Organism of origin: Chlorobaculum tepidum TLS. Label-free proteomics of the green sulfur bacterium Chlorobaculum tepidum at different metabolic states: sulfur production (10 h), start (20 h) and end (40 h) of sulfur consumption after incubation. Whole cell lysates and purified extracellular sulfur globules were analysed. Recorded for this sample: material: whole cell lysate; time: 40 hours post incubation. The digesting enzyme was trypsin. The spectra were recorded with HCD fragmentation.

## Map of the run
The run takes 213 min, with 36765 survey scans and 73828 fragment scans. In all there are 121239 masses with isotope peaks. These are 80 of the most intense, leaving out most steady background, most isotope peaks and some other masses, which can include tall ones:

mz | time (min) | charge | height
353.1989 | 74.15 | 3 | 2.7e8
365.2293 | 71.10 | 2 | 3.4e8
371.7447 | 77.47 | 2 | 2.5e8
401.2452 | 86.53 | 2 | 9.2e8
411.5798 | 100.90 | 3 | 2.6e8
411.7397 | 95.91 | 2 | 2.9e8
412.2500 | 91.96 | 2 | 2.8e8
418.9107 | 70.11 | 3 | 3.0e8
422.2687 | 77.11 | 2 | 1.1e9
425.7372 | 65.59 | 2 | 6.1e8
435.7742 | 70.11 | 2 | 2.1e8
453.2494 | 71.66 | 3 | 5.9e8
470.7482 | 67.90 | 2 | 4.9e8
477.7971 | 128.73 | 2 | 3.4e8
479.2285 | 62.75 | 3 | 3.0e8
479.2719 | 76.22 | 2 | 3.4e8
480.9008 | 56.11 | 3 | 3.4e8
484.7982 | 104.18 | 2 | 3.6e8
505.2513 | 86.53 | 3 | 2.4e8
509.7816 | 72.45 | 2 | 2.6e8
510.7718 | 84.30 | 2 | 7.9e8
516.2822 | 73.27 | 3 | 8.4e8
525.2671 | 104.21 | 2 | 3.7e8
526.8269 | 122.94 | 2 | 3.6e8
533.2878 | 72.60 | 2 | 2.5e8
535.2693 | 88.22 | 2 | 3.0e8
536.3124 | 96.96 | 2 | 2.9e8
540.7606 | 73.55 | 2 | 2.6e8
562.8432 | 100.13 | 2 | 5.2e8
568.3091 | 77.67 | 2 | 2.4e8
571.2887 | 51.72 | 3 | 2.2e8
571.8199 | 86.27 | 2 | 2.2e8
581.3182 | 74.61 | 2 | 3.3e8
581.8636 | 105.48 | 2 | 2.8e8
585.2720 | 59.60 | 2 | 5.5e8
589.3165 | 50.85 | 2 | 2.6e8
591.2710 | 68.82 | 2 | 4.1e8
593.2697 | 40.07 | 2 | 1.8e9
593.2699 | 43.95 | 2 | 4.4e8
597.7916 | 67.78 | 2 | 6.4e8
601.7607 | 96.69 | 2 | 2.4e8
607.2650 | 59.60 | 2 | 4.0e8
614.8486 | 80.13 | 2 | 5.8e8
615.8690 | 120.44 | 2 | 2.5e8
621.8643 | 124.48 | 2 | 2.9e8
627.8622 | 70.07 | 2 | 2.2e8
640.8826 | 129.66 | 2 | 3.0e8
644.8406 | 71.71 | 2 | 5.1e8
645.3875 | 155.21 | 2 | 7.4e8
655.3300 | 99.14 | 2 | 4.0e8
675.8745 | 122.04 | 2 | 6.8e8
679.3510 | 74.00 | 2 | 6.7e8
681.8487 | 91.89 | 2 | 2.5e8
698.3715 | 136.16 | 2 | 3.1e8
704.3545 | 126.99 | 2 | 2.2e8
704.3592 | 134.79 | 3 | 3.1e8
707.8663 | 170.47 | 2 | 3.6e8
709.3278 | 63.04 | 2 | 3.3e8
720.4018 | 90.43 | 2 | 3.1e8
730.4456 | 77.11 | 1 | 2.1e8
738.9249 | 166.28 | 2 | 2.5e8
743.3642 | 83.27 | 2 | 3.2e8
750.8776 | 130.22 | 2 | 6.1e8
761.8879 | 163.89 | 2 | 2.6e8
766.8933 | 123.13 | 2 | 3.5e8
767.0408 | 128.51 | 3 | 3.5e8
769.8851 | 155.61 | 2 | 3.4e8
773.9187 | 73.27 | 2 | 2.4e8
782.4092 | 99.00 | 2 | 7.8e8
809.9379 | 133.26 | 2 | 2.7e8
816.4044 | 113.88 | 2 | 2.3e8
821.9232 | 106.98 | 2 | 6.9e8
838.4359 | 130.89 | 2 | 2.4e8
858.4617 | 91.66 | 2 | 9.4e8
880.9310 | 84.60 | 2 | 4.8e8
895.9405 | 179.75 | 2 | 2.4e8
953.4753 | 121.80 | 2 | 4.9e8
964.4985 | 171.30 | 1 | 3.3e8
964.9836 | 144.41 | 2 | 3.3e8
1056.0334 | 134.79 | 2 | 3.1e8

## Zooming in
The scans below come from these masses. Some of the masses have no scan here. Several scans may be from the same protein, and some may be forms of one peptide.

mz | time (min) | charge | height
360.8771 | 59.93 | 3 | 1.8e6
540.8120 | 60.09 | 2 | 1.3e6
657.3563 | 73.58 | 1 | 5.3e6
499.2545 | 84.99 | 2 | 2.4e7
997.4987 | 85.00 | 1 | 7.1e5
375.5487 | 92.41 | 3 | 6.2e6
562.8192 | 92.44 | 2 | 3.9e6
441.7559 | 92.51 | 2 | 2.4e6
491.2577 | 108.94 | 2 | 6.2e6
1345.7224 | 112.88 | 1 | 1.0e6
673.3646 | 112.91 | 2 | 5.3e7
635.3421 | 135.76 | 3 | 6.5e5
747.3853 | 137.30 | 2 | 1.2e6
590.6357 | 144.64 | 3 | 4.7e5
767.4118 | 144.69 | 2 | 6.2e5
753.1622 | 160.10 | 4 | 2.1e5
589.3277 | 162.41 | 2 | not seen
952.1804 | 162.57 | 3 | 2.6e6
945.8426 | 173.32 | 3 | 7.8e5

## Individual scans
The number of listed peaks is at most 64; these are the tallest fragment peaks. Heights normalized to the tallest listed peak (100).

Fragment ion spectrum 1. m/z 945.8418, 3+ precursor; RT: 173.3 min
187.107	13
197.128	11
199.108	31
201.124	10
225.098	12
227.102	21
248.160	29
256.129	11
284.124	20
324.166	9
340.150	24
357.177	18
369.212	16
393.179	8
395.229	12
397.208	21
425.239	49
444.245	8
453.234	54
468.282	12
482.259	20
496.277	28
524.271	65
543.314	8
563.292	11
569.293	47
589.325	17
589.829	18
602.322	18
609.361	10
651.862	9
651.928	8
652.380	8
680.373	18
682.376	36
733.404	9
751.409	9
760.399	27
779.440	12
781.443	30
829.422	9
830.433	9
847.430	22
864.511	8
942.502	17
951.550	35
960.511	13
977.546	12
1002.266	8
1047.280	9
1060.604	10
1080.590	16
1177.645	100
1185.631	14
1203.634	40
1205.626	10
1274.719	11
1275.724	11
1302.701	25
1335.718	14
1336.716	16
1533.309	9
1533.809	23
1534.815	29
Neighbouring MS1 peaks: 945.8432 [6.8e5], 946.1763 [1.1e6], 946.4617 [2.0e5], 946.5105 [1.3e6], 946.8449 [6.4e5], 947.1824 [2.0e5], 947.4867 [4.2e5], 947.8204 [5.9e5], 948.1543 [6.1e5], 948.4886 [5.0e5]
Ions assigned: y2+ = 248.160, y3+ = 395.229, y4+ = 482.259, y5+ = 569.293, y6+ = 682.376, y7+ = 781.443, y9+ = 951.550, y10+ = 1080.590, y11+ = 1177.645, y11++ = 589.325, y13+ = 1335.718, y15+ = 1533.809, b3+ = 340.150, b4+ = 453.234, b5+ = 524.271, b7+ = 760.399, b8+ = 847.430, b9+ = 960.511, b11+ = 1203.634, b11++ = 602.322, b12+ = 1302.701, b12++ = 651.862, b8-H2O+ = 829.422, b9-H2O+ = 942.502, b11-H2O+ = 1185.631, a2+ = 197.128, a4+ = 425.239, a5+ = 496.277, int PT = 199.108, int SL = 201.124, int HS = 225.098, int PE = 227.102, int PTG = 256.129, int PEG = 284.124, int VHS = 324.166, int PTGT = 357.177, int PEGL = 397.208, int SLKD = 444.245, int PEGLVI = 609.361, y11++ 13C = 589.829, b8-H2O+ 13C = 830.433, y13+ 13C = 1336.716, y15+ 13C = 1534.815
Proposed peptide: (pyro)-EIDLAVHSLKDVPTGTPEGLVISSFTK
How sure: 75%
From: Porphobilinogen deaminase (hemC, Q8KCJ4), if the peptide is right

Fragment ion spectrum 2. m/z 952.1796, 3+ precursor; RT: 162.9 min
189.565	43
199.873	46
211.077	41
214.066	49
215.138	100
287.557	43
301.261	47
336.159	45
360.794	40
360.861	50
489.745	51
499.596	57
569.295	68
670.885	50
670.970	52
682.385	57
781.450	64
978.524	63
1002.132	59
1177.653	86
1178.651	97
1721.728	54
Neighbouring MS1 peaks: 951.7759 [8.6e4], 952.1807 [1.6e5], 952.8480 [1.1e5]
Ions assigned: y5+ = 569.295, y6+ = 682.385, y7+ = 781.450, y11+ = 1177.653, b9+ = 978.524, a2+ = 215.138, int SFT = 336.159, y11+ 13C = 1178.651
Proposed peptide: EIDLAVHSLKDVPTGTPEGLVISSFTK at M+1
How sure: 60%
From: Porphobilinogen deaminase (hemC, Q8KCJ4), if the peptide is right

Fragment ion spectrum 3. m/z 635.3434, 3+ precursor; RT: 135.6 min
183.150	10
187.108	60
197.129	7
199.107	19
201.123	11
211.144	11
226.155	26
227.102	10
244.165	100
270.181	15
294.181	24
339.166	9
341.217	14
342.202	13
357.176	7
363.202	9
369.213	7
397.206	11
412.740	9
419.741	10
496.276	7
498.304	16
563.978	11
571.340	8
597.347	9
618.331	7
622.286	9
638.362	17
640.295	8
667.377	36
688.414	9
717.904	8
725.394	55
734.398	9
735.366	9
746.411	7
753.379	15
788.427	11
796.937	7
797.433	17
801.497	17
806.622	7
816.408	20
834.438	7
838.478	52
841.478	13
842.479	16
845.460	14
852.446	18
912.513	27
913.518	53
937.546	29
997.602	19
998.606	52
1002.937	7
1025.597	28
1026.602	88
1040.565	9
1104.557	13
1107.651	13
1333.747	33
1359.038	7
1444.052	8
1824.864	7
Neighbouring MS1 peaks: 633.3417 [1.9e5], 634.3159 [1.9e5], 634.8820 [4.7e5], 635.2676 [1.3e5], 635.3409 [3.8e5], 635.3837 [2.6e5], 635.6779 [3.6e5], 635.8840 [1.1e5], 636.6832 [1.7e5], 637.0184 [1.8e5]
Ions assigned: y5+ = 638.362, y6+ = 725.394, y6++ = 363.202, y7+ = 838.478, y7++ = 419.741, y8+ = 937.546, y10+ = 1107.651, y12+ = 1333.747, y12++ = 667.377, y13++ = 717.904, y14++ = 746.411, y15++ = 796.937, y16++ = 845.460, y16+++ = 563.978, y15-NH3++ = 788.427, a2+ = 187.108, int GLV = 270.181, int PTGT = 357.176, int PEGL = 397.206, int PEGLV = 496.276
Proposed peptide: DVPTGTPEGLVISSFTKR
How sure: 99%
From: Porphobilinogen deaminase (hemC, Q8KCJ4)
Looks chimeric with: RIIDLTEALPK (2+, m/z 634.88): y2+ = 244.165, b4+ = 498.304, b7+ = 841.478, b8+ = 912.513, b9+ = 1025.597

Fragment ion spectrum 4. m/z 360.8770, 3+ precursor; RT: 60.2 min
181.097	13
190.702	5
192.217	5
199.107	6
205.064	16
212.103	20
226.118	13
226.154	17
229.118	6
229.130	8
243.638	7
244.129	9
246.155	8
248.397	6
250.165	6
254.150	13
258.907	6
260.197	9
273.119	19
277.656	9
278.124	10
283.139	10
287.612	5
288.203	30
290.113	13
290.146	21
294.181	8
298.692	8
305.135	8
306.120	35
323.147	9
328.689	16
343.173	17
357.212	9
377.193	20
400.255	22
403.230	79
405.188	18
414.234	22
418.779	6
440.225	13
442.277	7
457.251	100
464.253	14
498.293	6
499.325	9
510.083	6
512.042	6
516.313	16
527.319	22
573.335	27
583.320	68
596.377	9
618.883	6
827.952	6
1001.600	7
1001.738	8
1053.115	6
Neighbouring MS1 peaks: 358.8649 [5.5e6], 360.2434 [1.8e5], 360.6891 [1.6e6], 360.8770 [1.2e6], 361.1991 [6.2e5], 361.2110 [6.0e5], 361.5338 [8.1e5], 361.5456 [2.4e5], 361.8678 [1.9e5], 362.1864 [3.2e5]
Ions assigned: y2+ = 246.155, y4+ = 457.251, y4++ = 229.130, y5++ = 277.656, b4+ = 414.234, b5+ = 527.319, y3-NH3+ = 343.173, y4-NH3+ = 440.225, b4-NH3++ = 199.107, a5+ = 499.325, int PNA = 283.139, int LKD = 357.212
Proposed peptide: GLKDLPPNAR
How sure: 90%
From: Porphobilinogen deaminase (hemC, Q8KCJ4)

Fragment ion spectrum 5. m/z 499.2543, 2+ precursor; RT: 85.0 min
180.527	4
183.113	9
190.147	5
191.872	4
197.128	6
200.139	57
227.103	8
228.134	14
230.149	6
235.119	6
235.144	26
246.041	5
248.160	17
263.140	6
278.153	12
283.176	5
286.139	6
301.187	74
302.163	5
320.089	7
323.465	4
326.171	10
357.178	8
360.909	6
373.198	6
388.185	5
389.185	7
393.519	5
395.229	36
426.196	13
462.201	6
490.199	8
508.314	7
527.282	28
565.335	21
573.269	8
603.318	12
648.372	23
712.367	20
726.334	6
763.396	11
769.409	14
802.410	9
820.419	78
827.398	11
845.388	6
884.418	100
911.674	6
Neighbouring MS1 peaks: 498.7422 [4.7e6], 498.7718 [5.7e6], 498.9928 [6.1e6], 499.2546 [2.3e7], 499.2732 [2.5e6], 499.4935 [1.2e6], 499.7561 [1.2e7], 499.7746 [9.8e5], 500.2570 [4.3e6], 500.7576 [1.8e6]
Ions assigned: y2+ = 248.160, y3+ = 395.229, y4+ = 508.314, y5+ = 565.335, y6+ = 712.367, y7+ = 827.398, y8+ = 884.418, b3+ = 286.139, b5+ = 490.199, y2-H2O+ = 230.149, y6-CH4SO+ = 648.372, y7-CH4SO+ = 763.396, y8-CH4SO+ = 820.419, b5-CH4SO+ = 426.196, a5+ = 462.201, int GDM(ox) = 320.089
Proposed peptide: IGDM(ox)GLFTK
How sure: 99%
From: Porphobilinogen deaminase (hemC, Q8KCJ4)
Looks chimeric with: NIELPEPGK (2+, m/z 498.77): b2+ = 228.134, y3+ = 301.187, b3+ = 357.178, y5+ = 527.282, y7+ = 769.409

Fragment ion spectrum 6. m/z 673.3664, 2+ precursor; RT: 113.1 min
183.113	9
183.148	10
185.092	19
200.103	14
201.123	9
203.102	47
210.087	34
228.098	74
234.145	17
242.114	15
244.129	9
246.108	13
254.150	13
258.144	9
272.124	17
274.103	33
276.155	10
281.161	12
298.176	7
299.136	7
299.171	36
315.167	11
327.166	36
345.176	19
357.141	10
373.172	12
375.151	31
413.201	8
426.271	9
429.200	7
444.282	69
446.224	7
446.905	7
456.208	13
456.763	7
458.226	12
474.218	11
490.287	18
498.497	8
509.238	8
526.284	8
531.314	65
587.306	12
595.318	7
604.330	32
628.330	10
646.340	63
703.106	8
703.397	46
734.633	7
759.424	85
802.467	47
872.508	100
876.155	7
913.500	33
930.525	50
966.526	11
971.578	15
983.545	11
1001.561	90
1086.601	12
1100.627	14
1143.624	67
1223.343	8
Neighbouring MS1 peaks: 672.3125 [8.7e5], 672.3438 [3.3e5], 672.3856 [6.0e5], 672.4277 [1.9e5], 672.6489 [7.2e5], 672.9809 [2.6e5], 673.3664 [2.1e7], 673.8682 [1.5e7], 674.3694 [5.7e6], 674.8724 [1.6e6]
Ions assigned: y2+ = 234.145, y4+ = 444.282, y5+ = 531.314, y6+ = 646.340, y7+ = 759.424, y8+ = 872.508, y9+ = 971.578, y10+ = 1086.601, y11+ = 1143.624, b2+ = 203.102, b4+ = 375.151, b5+ = 474.218, b6+ = 587.306, y4-H2O+ = 426.271, y6-H2O+ = 628.330, b2-H2O+ = 185.092, b3-H2O+ = 242.114, b4-H2O+ = 357.141, b5-H2O+ = 456.208, a5+ = 446.224, int LS-H2O = 183.113, int LS = 201.123, int GDV = 272.124, int TGD = 274.103, int SPL = 298.176, int TGDV = 373.172, int LDSP = 413.201
Proposed peptide: TTGDVLLDSPLSK
How sure: 99%
From: Porphobilinogen deaminase (hemC, Q8KCJ4)

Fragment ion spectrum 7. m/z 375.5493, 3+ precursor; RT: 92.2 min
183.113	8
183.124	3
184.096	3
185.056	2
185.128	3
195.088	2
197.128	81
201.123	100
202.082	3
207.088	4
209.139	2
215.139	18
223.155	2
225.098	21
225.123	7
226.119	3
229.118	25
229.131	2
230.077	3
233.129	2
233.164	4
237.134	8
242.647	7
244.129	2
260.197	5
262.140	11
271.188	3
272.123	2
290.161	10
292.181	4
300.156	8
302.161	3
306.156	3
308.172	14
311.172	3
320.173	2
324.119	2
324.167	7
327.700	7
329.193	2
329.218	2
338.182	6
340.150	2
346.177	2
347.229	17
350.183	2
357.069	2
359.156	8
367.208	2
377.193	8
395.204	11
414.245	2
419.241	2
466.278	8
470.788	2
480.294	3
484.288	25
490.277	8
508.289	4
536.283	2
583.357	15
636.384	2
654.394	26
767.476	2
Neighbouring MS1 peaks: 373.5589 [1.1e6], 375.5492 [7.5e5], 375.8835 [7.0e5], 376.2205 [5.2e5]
Ions assigned: y2+ = 260.197, y3+ = 347.229, y4+ = 484.288, y4++ = 242.647, y5+ = 583.357, y5++ = 292.181, y6+ = 654.394, y6++ = 327.700, y7+ = 767.476, y3-H2O+ = 329.218, y4-H2O+ = 466.278, y6-H2O+ = 636.384, b2-H2O+ = 225.123, b3-H2O+ = 340.150, a2+ = 215.139, int DLA = 300.156, int VHS-H2O = 306.156, int AVH = 308.172, int HSL-H2O = 320.173, int VHS = 324.167, int HSL = 338.182, int AVHS = 395.204
Proposed peptide: EIDLAVHSLK
How sure: 99%
From: Porphobilinogen deaminase (hemC, Q8KCJ4)

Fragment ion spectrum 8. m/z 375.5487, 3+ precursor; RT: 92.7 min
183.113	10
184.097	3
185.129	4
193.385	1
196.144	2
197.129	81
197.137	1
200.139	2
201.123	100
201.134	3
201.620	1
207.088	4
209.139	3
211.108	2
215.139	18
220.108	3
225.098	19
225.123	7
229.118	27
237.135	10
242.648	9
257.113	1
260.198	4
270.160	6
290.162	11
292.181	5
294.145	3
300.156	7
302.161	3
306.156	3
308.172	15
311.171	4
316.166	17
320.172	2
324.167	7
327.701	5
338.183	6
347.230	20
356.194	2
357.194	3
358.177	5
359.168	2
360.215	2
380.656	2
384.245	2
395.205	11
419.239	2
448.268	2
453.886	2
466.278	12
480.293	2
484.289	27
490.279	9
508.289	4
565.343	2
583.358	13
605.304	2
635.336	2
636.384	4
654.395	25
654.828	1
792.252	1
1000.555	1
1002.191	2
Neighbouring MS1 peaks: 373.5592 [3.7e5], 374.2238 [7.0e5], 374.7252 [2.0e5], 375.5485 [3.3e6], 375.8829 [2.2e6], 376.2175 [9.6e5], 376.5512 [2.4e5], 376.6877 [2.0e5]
Same precursor as scan 7. Shared peaks include that scan's y2+, y3+, y4+, y4++, y5+, y5++, y6+ and y6++.
Ions assigned: y2+ = 260.198, y3+ = 347.230, y4+ = 484.289, y4++ = 242.648, y5+ = 583.358, y5++ = 292.181, y6+ = 654.395, y6++ = 327.701, y7++ = 384.245, y4-H2O+ = 466.278, y5-H2O+ = 565.343, y6-H2O+ = 636.384, b2-H2O+ = 225.123, a2+ = 215.139, int DLA = 300.156, int VHS-H2O = 306.156, int AVH = 308.172, int HSL-H2O = 320.172, int VHS = 324.167, int HSL = 338.183, int AVHS = 395.205
Proposed peptide: EIDLAVHSLK
How sure: 99%
From: Porphobilinogen deaminase (hemC, Q8KCJ4)

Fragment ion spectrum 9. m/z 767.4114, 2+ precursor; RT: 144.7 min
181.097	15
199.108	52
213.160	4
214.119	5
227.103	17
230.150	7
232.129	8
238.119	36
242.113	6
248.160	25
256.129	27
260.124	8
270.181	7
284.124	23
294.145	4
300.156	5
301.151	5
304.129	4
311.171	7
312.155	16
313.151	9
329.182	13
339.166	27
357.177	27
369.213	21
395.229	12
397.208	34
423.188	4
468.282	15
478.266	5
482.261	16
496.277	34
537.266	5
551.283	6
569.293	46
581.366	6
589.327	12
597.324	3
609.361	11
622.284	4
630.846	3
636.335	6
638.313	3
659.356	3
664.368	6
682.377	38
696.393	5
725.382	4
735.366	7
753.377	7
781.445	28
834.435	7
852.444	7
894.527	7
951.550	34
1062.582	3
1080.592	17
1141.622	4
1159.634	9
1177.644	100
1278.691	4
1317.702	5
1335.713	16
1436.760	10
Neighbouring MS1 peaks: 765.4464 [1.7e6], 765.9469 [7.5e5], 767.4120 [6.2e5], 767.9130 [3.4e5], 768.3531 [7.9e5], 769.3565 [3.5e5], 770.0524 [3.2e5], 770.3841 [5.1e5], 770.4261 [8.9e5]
Ions assigned: y2+ = 248.160, y3+ = 395.229, y4+ = 482.261, y5+ = 569.293, y6+ = 682.377, y7+ = 781.445, y8+ = 894.527, y9+ = 951.550, y10+ = 1080.592, y11+ = 1177.644, y11++ = 589.327, y12+ = 1278.691, y13+ = 1335.713, y14+ = 1436.760, b2+ = 199.108, b3+ = 256.129, b4+ = 357.177, b8+ = 753.377, b9+ = 852.444, y2-H2O+ = 230.150, y5-H2O+ = 551.283, y6-H2O+ = 664.368, y10-H2O+ = 1062.582, y11-H2O+ = 1159.634, y12-H2O++ = 630.846, y13-H2O+ = 1317.702, y13-H2O++ = 659.356, b2-H2O+ = 181.097, b3-H2O+ = 238.119, b4-H2O+ = 339.166, b7-H2O+ = 622.284, b8-H2O+ = 735.366, b9-H2O+ = 834.435, a4+ = 329.182, a8+ = 725.382, int LV = 213.160, int PE = 227.103, int TGT-H2O = 242.113, int TGT = 260.124, int GLV = 270.181, int PEG = 284.124, int EGL = 300.156, int PEGL = 397.208, int SSFT = 423.188, int PEGLV = 496.277, int PEGLVI = 609.361
Proposed peptide: PTGTPEGLVISSFTK
How sure: 99%
From: Porphobilinogen deaminase (hemC, Q8KCJ4)

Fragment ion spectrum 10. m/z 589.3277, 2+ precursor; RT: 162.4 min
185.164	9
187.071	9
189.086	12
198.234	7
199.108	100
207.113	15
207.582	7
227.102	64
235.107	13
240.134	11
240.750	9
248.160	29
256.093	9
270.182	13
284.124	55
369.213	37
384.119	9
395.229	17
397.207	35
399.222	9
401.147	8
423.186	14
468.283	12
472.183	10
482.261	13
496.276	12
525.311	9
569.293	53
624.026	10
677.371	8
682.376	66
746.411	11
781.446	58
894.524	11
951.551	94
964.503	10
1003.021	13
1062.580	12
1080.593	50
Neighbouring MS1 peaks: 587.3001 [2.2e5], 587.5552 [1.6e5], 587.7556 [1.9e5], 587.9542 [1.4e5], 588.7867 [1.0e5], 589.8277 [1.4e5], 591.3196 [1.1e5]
Compared with scan 9, this peptide measures about 356.17 Da lighter. The peaks in common include scan 9's y3+, y4+, y5+, y6+, y7+, y8+, y9+ and y10+. Moved by the same mass: scan 9's b8+ to 397.207 (b4+ here), b9+ to 496.276 (b5+ here).
Ions assigned: y2+ = 248.160, y3+ = 395.229, y4+ = 482.261, y5+ = 569.293, y6+ = 682.376, y7+ = 781.446, y8+ = 894.524, y9+ = 951.551, y10+ = 1080.593, b2+ = 227.102, b3+ = 284.124, b4+ = 397.207, b5+ = 496.276, y10-H2O+ = 1062.580, a2+ = 199.108, a4+ = 369.213, a5+ = 468.283, int EG = 187.071, int SF-CO = 207.113, int SF = 235.107, int GLV = 270.182, int EGLV = 399.222, int SSFT = 423.186
Proposed peptide: PEGLVISSFTK
How sure: 99%
From: Porphobilinogen deaminase (hemC, Q8KCJ4)

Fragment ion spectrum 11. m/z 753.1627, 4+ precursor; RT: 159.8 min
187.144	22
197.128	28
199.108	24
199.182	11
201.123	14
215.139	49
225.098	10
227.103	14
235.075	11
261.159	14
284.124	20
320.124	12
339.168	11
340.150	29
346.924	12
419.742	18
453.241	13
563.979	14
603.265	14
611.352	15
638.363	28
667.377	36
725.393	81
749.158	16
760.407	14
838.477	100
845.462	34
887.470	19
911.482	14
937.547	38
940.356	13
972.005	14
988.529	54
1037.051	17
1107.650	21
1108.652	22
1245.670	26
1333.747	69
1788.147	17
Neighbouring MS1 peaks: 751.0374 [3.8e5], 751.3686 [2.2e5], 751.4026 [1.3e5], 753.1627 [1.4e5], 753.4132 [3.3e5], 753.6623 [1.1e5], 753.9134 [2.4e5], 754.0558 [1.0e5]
Relative to scan 3, this peptide measures about 1105.61 Da heavier. The peaks in common include scan 3's y7+, y7++, y8+, y10+, y12+, y12++, y16++ and y16+++.
Ions assigned: y5+ = 638.363, y6+ = 725.393, y7+ = 838.477, y7++ = 419.742, y8+ = 937.547, y10+ = 1107.650, y12+ = 1333.747, y12++ = 667.377, y16++ = 845.462, y16+++ = 563.979, b17++ = 887.470, b20++ = 1037.051, b3-H2O+ = 340.150, a2+ = 215.139, int VP = 197.128, int PT = 199.108, int SL = 201.123, int HS = 225.098, int PE = 227.103, int PEG = 284.124, y10+ 13C = 1108.652
Proposed peptide: EIDLAVHSLKDVPTGTPEGLVISSFTKR
How sure: 90%
From: Porphobilinogen deaminase (hemC, Q8KCJ4)

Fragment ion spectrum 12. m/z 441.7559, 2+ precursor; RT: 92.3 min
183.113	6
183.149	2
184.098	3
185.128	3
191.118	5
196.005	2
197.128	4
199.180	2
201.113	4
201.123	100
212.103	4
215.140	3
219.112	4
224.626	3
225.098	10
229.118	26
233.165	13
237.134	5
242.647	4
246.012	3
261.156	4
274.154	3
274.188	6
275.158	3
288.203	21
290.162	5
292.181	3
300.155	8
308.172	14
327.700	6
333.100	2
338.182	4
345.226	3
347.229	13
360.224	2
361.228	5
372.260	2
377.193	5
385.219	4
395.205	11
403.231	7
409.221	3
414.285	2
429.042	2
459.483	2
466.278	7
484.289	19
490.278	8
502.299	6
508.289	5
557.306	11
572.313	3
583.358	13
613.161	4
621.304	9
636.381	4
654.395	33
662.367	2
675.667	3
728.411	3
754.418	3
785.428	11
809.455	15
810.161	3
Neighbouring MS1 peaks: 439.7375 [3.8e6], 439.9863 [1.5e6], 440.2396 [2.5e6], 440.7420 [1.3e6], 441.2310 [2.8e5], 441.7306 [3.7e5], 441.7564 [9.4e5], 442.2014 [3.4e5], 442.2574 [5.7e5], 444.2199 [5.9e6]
Compared with scan 8, the neutral mass is about 242.13 Da lighter. Recurring here: scan 8's y3+, y4+, y4++, y5+, y5++, y6+ and y6++.
Ions assigned: y3+ = 347.229, y4+ = 484.289, y4++ = 242.647, y5+ = 583.358, y5++ = 292.181, y6+ = 654.395, y6++ = 327.700, b2+ = 229.118, b3+ = 300.155, y4-H2O+ = 466.278, y6-H2O+ = 636.381, a2+ = 201.123, int LA = 185.128, int HS = 225.098, int VH = 237.134, int AVH = 308.172, int HSL = 338.182, int AVHS = 395.205
Proposed peptide: DLAVHSLK
How sure: 90%
From: Porphobilinogen deaminase (hemC, Q8KCJ4)

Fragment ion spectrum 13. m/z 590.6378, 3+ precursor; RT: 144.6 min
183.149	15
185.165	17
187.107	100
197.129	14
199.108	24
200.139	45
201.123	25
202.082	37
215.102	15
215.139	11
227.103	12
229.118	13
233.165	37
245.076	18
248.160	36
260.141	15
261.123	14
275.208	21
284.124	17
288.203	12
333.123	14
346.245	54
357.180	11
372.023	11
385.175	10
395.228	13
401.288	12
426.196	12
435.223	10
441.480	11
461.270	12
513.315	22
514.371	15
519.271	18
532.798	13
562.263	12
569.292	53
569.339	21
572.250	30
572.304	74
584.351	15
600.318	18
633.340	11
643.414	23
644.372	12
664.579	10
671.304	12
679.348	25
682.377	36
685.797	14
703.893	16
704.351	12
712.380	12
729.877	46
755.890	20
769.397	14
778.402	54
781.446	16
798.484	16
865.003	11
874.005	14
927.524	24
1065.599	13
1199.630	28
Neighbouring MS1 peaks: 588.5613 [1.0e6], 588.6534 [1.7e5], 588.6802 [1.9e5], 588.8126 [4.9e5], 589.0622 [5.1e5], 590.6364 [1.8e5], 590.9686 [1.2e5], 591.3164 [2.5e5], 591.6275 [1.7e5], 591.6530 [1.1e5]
Against scan 3, this peptide measures about 134.12 Da lighter. Moved by the same mass, divided by the ion's charge: that scan's y12+ to 1199.630 (y11+ here), y12++ to 600.318 (y11++ here), y14++ to 679.348 (y13++ here), y15++ to 729.877 (y14++ here), y16++ to 778.402 (y15++ here).
Ions assigned: y2+ = 248.160, y3+ = 395.228, y5+ = 569.292, y6+ = 682.377, y7+ = 781.446, y11+ = 1199.630, y11++ = 600.318, y13++ = 679.348, y14++ = 729.877, y15++ = 778.402, y15+++ = 519.271, b2+ = 215.102, y15-H2O++ = 769.397, a2+ = 187.107, int PTGT = 357.180, int ISSF = 435.223
Proposed peptide: DVPTGTPEGLVISSFTK with a sodium ion in place of a proton (+21.982 Da) (unlocalised)
How sure: 90%
From: Porphobilinogen deaminase (hemC, Q8KCJ4)

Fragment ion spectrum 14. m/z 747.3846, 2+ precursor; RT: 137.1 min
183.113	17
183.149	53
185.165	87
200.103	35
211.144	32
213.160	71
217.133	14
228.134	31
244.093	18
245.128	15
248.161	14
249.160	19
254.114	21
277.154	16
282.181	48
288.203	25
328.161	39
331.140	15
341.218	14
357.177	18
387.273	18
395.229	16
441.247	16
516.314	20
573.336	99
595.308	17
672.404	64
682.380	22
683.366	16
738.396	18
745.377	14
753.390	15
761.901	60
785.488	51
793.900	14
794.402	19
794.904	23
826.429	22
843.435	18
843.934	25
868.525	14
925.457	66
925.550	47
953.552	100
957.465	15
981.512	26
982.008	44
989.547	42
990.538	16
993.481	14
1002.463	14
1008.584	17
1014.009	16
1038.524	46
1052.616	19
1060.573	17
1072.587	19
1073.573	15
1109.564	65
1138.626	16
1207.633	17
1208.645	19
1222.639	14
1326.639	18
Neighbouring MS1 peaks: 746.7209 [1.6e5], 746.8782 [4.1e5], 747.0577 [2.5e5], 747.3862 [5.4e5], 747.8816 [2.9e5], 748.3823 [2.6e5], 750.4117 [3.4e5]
Ions assigned: y2+ = 248.161, y3+ = 395.229, y5+ = 595.308, y8+ = 1038.524, y9+ = 1109.564, y10+ = 1222.639, b3-H2O+ = 254.114, b7-H2O+ = 753.390
Proposed peptide: SSPLALW(ox)QAEFTK
How sure: 40%
From: Porphobilinogen deaminase (hemC, Q8KCJ4), if the peptide is right

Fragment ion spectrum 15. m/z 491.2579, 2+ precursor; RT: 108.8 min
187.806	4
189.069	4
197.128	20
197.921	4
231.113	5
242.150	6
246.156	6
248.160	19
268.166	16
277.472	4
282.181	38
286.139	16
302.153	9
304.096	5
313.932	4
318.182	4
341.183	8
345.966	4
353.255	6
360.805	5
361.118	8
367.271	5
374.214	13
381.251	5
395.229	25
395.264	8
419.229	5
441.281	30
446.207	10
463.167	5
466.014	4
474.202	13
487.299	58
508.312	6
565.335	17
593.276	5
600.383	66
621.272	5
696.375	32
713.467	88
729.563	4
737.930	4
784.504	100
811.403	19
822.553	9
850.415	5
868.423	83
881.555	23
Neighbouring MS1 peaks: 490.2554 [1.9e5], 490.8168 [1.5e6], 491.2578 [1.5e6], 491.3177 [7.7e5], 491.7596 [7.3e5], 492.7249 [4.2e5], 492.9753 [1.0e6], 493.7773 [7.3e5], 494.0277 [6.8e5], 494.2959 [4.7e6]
Against scan 5, the neutral mass is about 15.99 Da lighter. The peaks in common include that scan's b3+, y2+, y3+, y4+ and y5+. Shifted by that mass: scan 5's b5+ to 474.202, y6+ to 696.375, y7+ to 811.403, y8+ to 868.423.
Ions assigned: y2+ = 248.160, y3+ = 395.229, y4+ = 508.312, y5+ = 565.335, y6+ = 696.375, y7+ = 811.403, y8+ = 868.423, b3+ = 286.139, b5+ = 474.202, y8-H2O+ = 850.415, a5+ = 446.207, int MGL = 302.153, int GDM = 304.096, int GLF = 318.182, int GDMG = 361.118, int GLFT = 419.229
Proposed peptide: IGDMGLFTK
How sure: 99%
From: Porphobilinogen deaminase (hemC, Q8KCJ4)
Looks chimeric with: VPALILQAR (2+, m/z 490.82): b2+ = 197.128, y2+ = 246.156, b3+ = 268.166, y3+ = 374.214, b4+ = 381.251, y4+ = 487.299, y5+ = 600.383, y6+ = 713.467, y7+ = 784.504, y8+ = 881.555

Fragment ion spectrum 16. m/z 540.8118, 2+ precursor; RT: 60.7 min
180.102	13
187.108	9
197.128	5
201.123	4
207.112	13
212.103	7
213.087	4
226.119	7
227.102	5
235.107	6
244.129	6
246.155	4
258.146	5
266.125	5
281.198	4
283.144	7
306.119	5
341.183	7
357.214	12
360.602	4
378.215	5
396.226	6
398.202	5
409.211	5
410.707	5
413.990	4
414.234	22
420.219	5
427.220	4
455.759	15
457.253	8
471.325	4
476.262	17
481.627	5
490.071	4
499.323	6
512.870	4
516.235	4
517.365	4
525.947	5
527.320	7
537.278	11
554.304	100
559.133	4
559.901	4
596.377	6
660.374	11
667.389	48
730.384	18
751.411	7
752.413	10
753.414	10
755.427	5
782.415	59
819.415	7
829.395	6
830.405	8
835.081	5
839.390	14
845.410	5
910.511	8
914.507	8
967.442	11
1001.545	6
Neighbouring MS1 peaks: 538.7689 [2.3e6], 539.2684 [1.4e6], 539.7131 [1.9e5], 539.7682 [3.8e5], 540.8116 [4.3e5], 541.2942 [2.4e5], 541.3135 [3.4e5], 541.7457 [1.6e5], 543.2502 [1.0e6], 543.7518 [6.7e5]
The same neutral mass as scan 4, in a different charge state. Recurring here: that scan's b4+, b5+, y2+ and y4+.
Ions assigned: y2+ = 246.155, y4+ = 457.253, y5+ = 554.304, y6+ = 667.389, y7+ = 782.415, y8+ = 910.511, y8++ = 455.759, b4+ = 414.234, b5+ = 527.320, y5-NH3+ = 537.278, b3-H2O+ = 281.198, b4-H2O+ = 396.226, a5+ = 499.323, int PN = 212.103, int KD = 244.129, int LKD = 357.214
Proposed peptide: GLKDLPPNAR
How sure: 99%
From: Porphobilinogen deaminase (hemC, Q8KCJ4)

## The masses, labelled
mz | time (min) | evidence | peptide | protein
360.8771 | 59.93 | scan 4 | GLKDLPPNAR | hemC
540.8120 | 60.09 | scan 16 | GLKDLPPNAR | hemC
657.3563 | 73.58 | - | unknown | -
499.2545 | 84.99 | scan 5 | IGDM(ox)GLFTK | hemC
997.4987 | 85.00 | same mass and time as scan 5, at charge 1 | IGDM(ox)GLFTK | hemC
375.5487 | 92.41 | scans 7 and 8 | EIDLAVHSLK | hemC
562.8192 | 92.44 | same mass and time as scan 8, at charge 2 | EIDLAVHSLK | hemC
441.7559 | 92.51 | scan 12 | DLAVHSLK | hemC
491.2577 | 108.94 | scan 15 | IGDMGLFTK | hemC
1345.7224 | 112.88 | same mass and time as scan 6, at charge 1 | TTGDVLLDSPLSK | hemC
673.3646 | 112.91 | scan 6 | TTGDVLLDSPLSK | hemC
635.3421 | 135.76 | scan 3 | DVPTGTPEGLVISSFTKR | hemC
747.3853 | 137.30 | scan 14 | SSPLALW(ox)QAEFTK (only a guess) | hemC, if the peptide is right
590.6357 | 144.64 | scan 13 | DVPTGTPEGLVISSFTK + a sodium ion in place of a proton (+21.982 Da) (site open) | hemC
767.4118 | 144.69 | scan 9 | PTGTPEGLVISSFTK | hemC
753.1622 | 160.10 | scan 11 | EIDLAVHSLKDVPTGTPEGLVISSFTKR | hemC
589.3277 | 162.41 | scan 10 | PEGLVISSFTK | hemC
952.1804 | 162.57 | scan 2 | EIDLAVHSLKDVPTGTPEGLVISSFTK at M+1 (uncertain) | hemC, if the peptide is right
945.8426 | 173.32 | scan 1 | (pyro)-EIDLAVHSLKDVPTGTPEGLVISSFTK (uncertain) | hemC, if the peptide is right

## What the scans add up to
- Scans 3, 4, 5, 6, 7, 8, 9, 10, 11, 12, 13, 15 and 16: 10 peptides of Porphobilinogen deaminase (hemC, Q8KCJ4). These scans cover residues 42-63, 73-100 and 114-123 of its 312 residues. Scans 1, 2 and 14 may belong here too.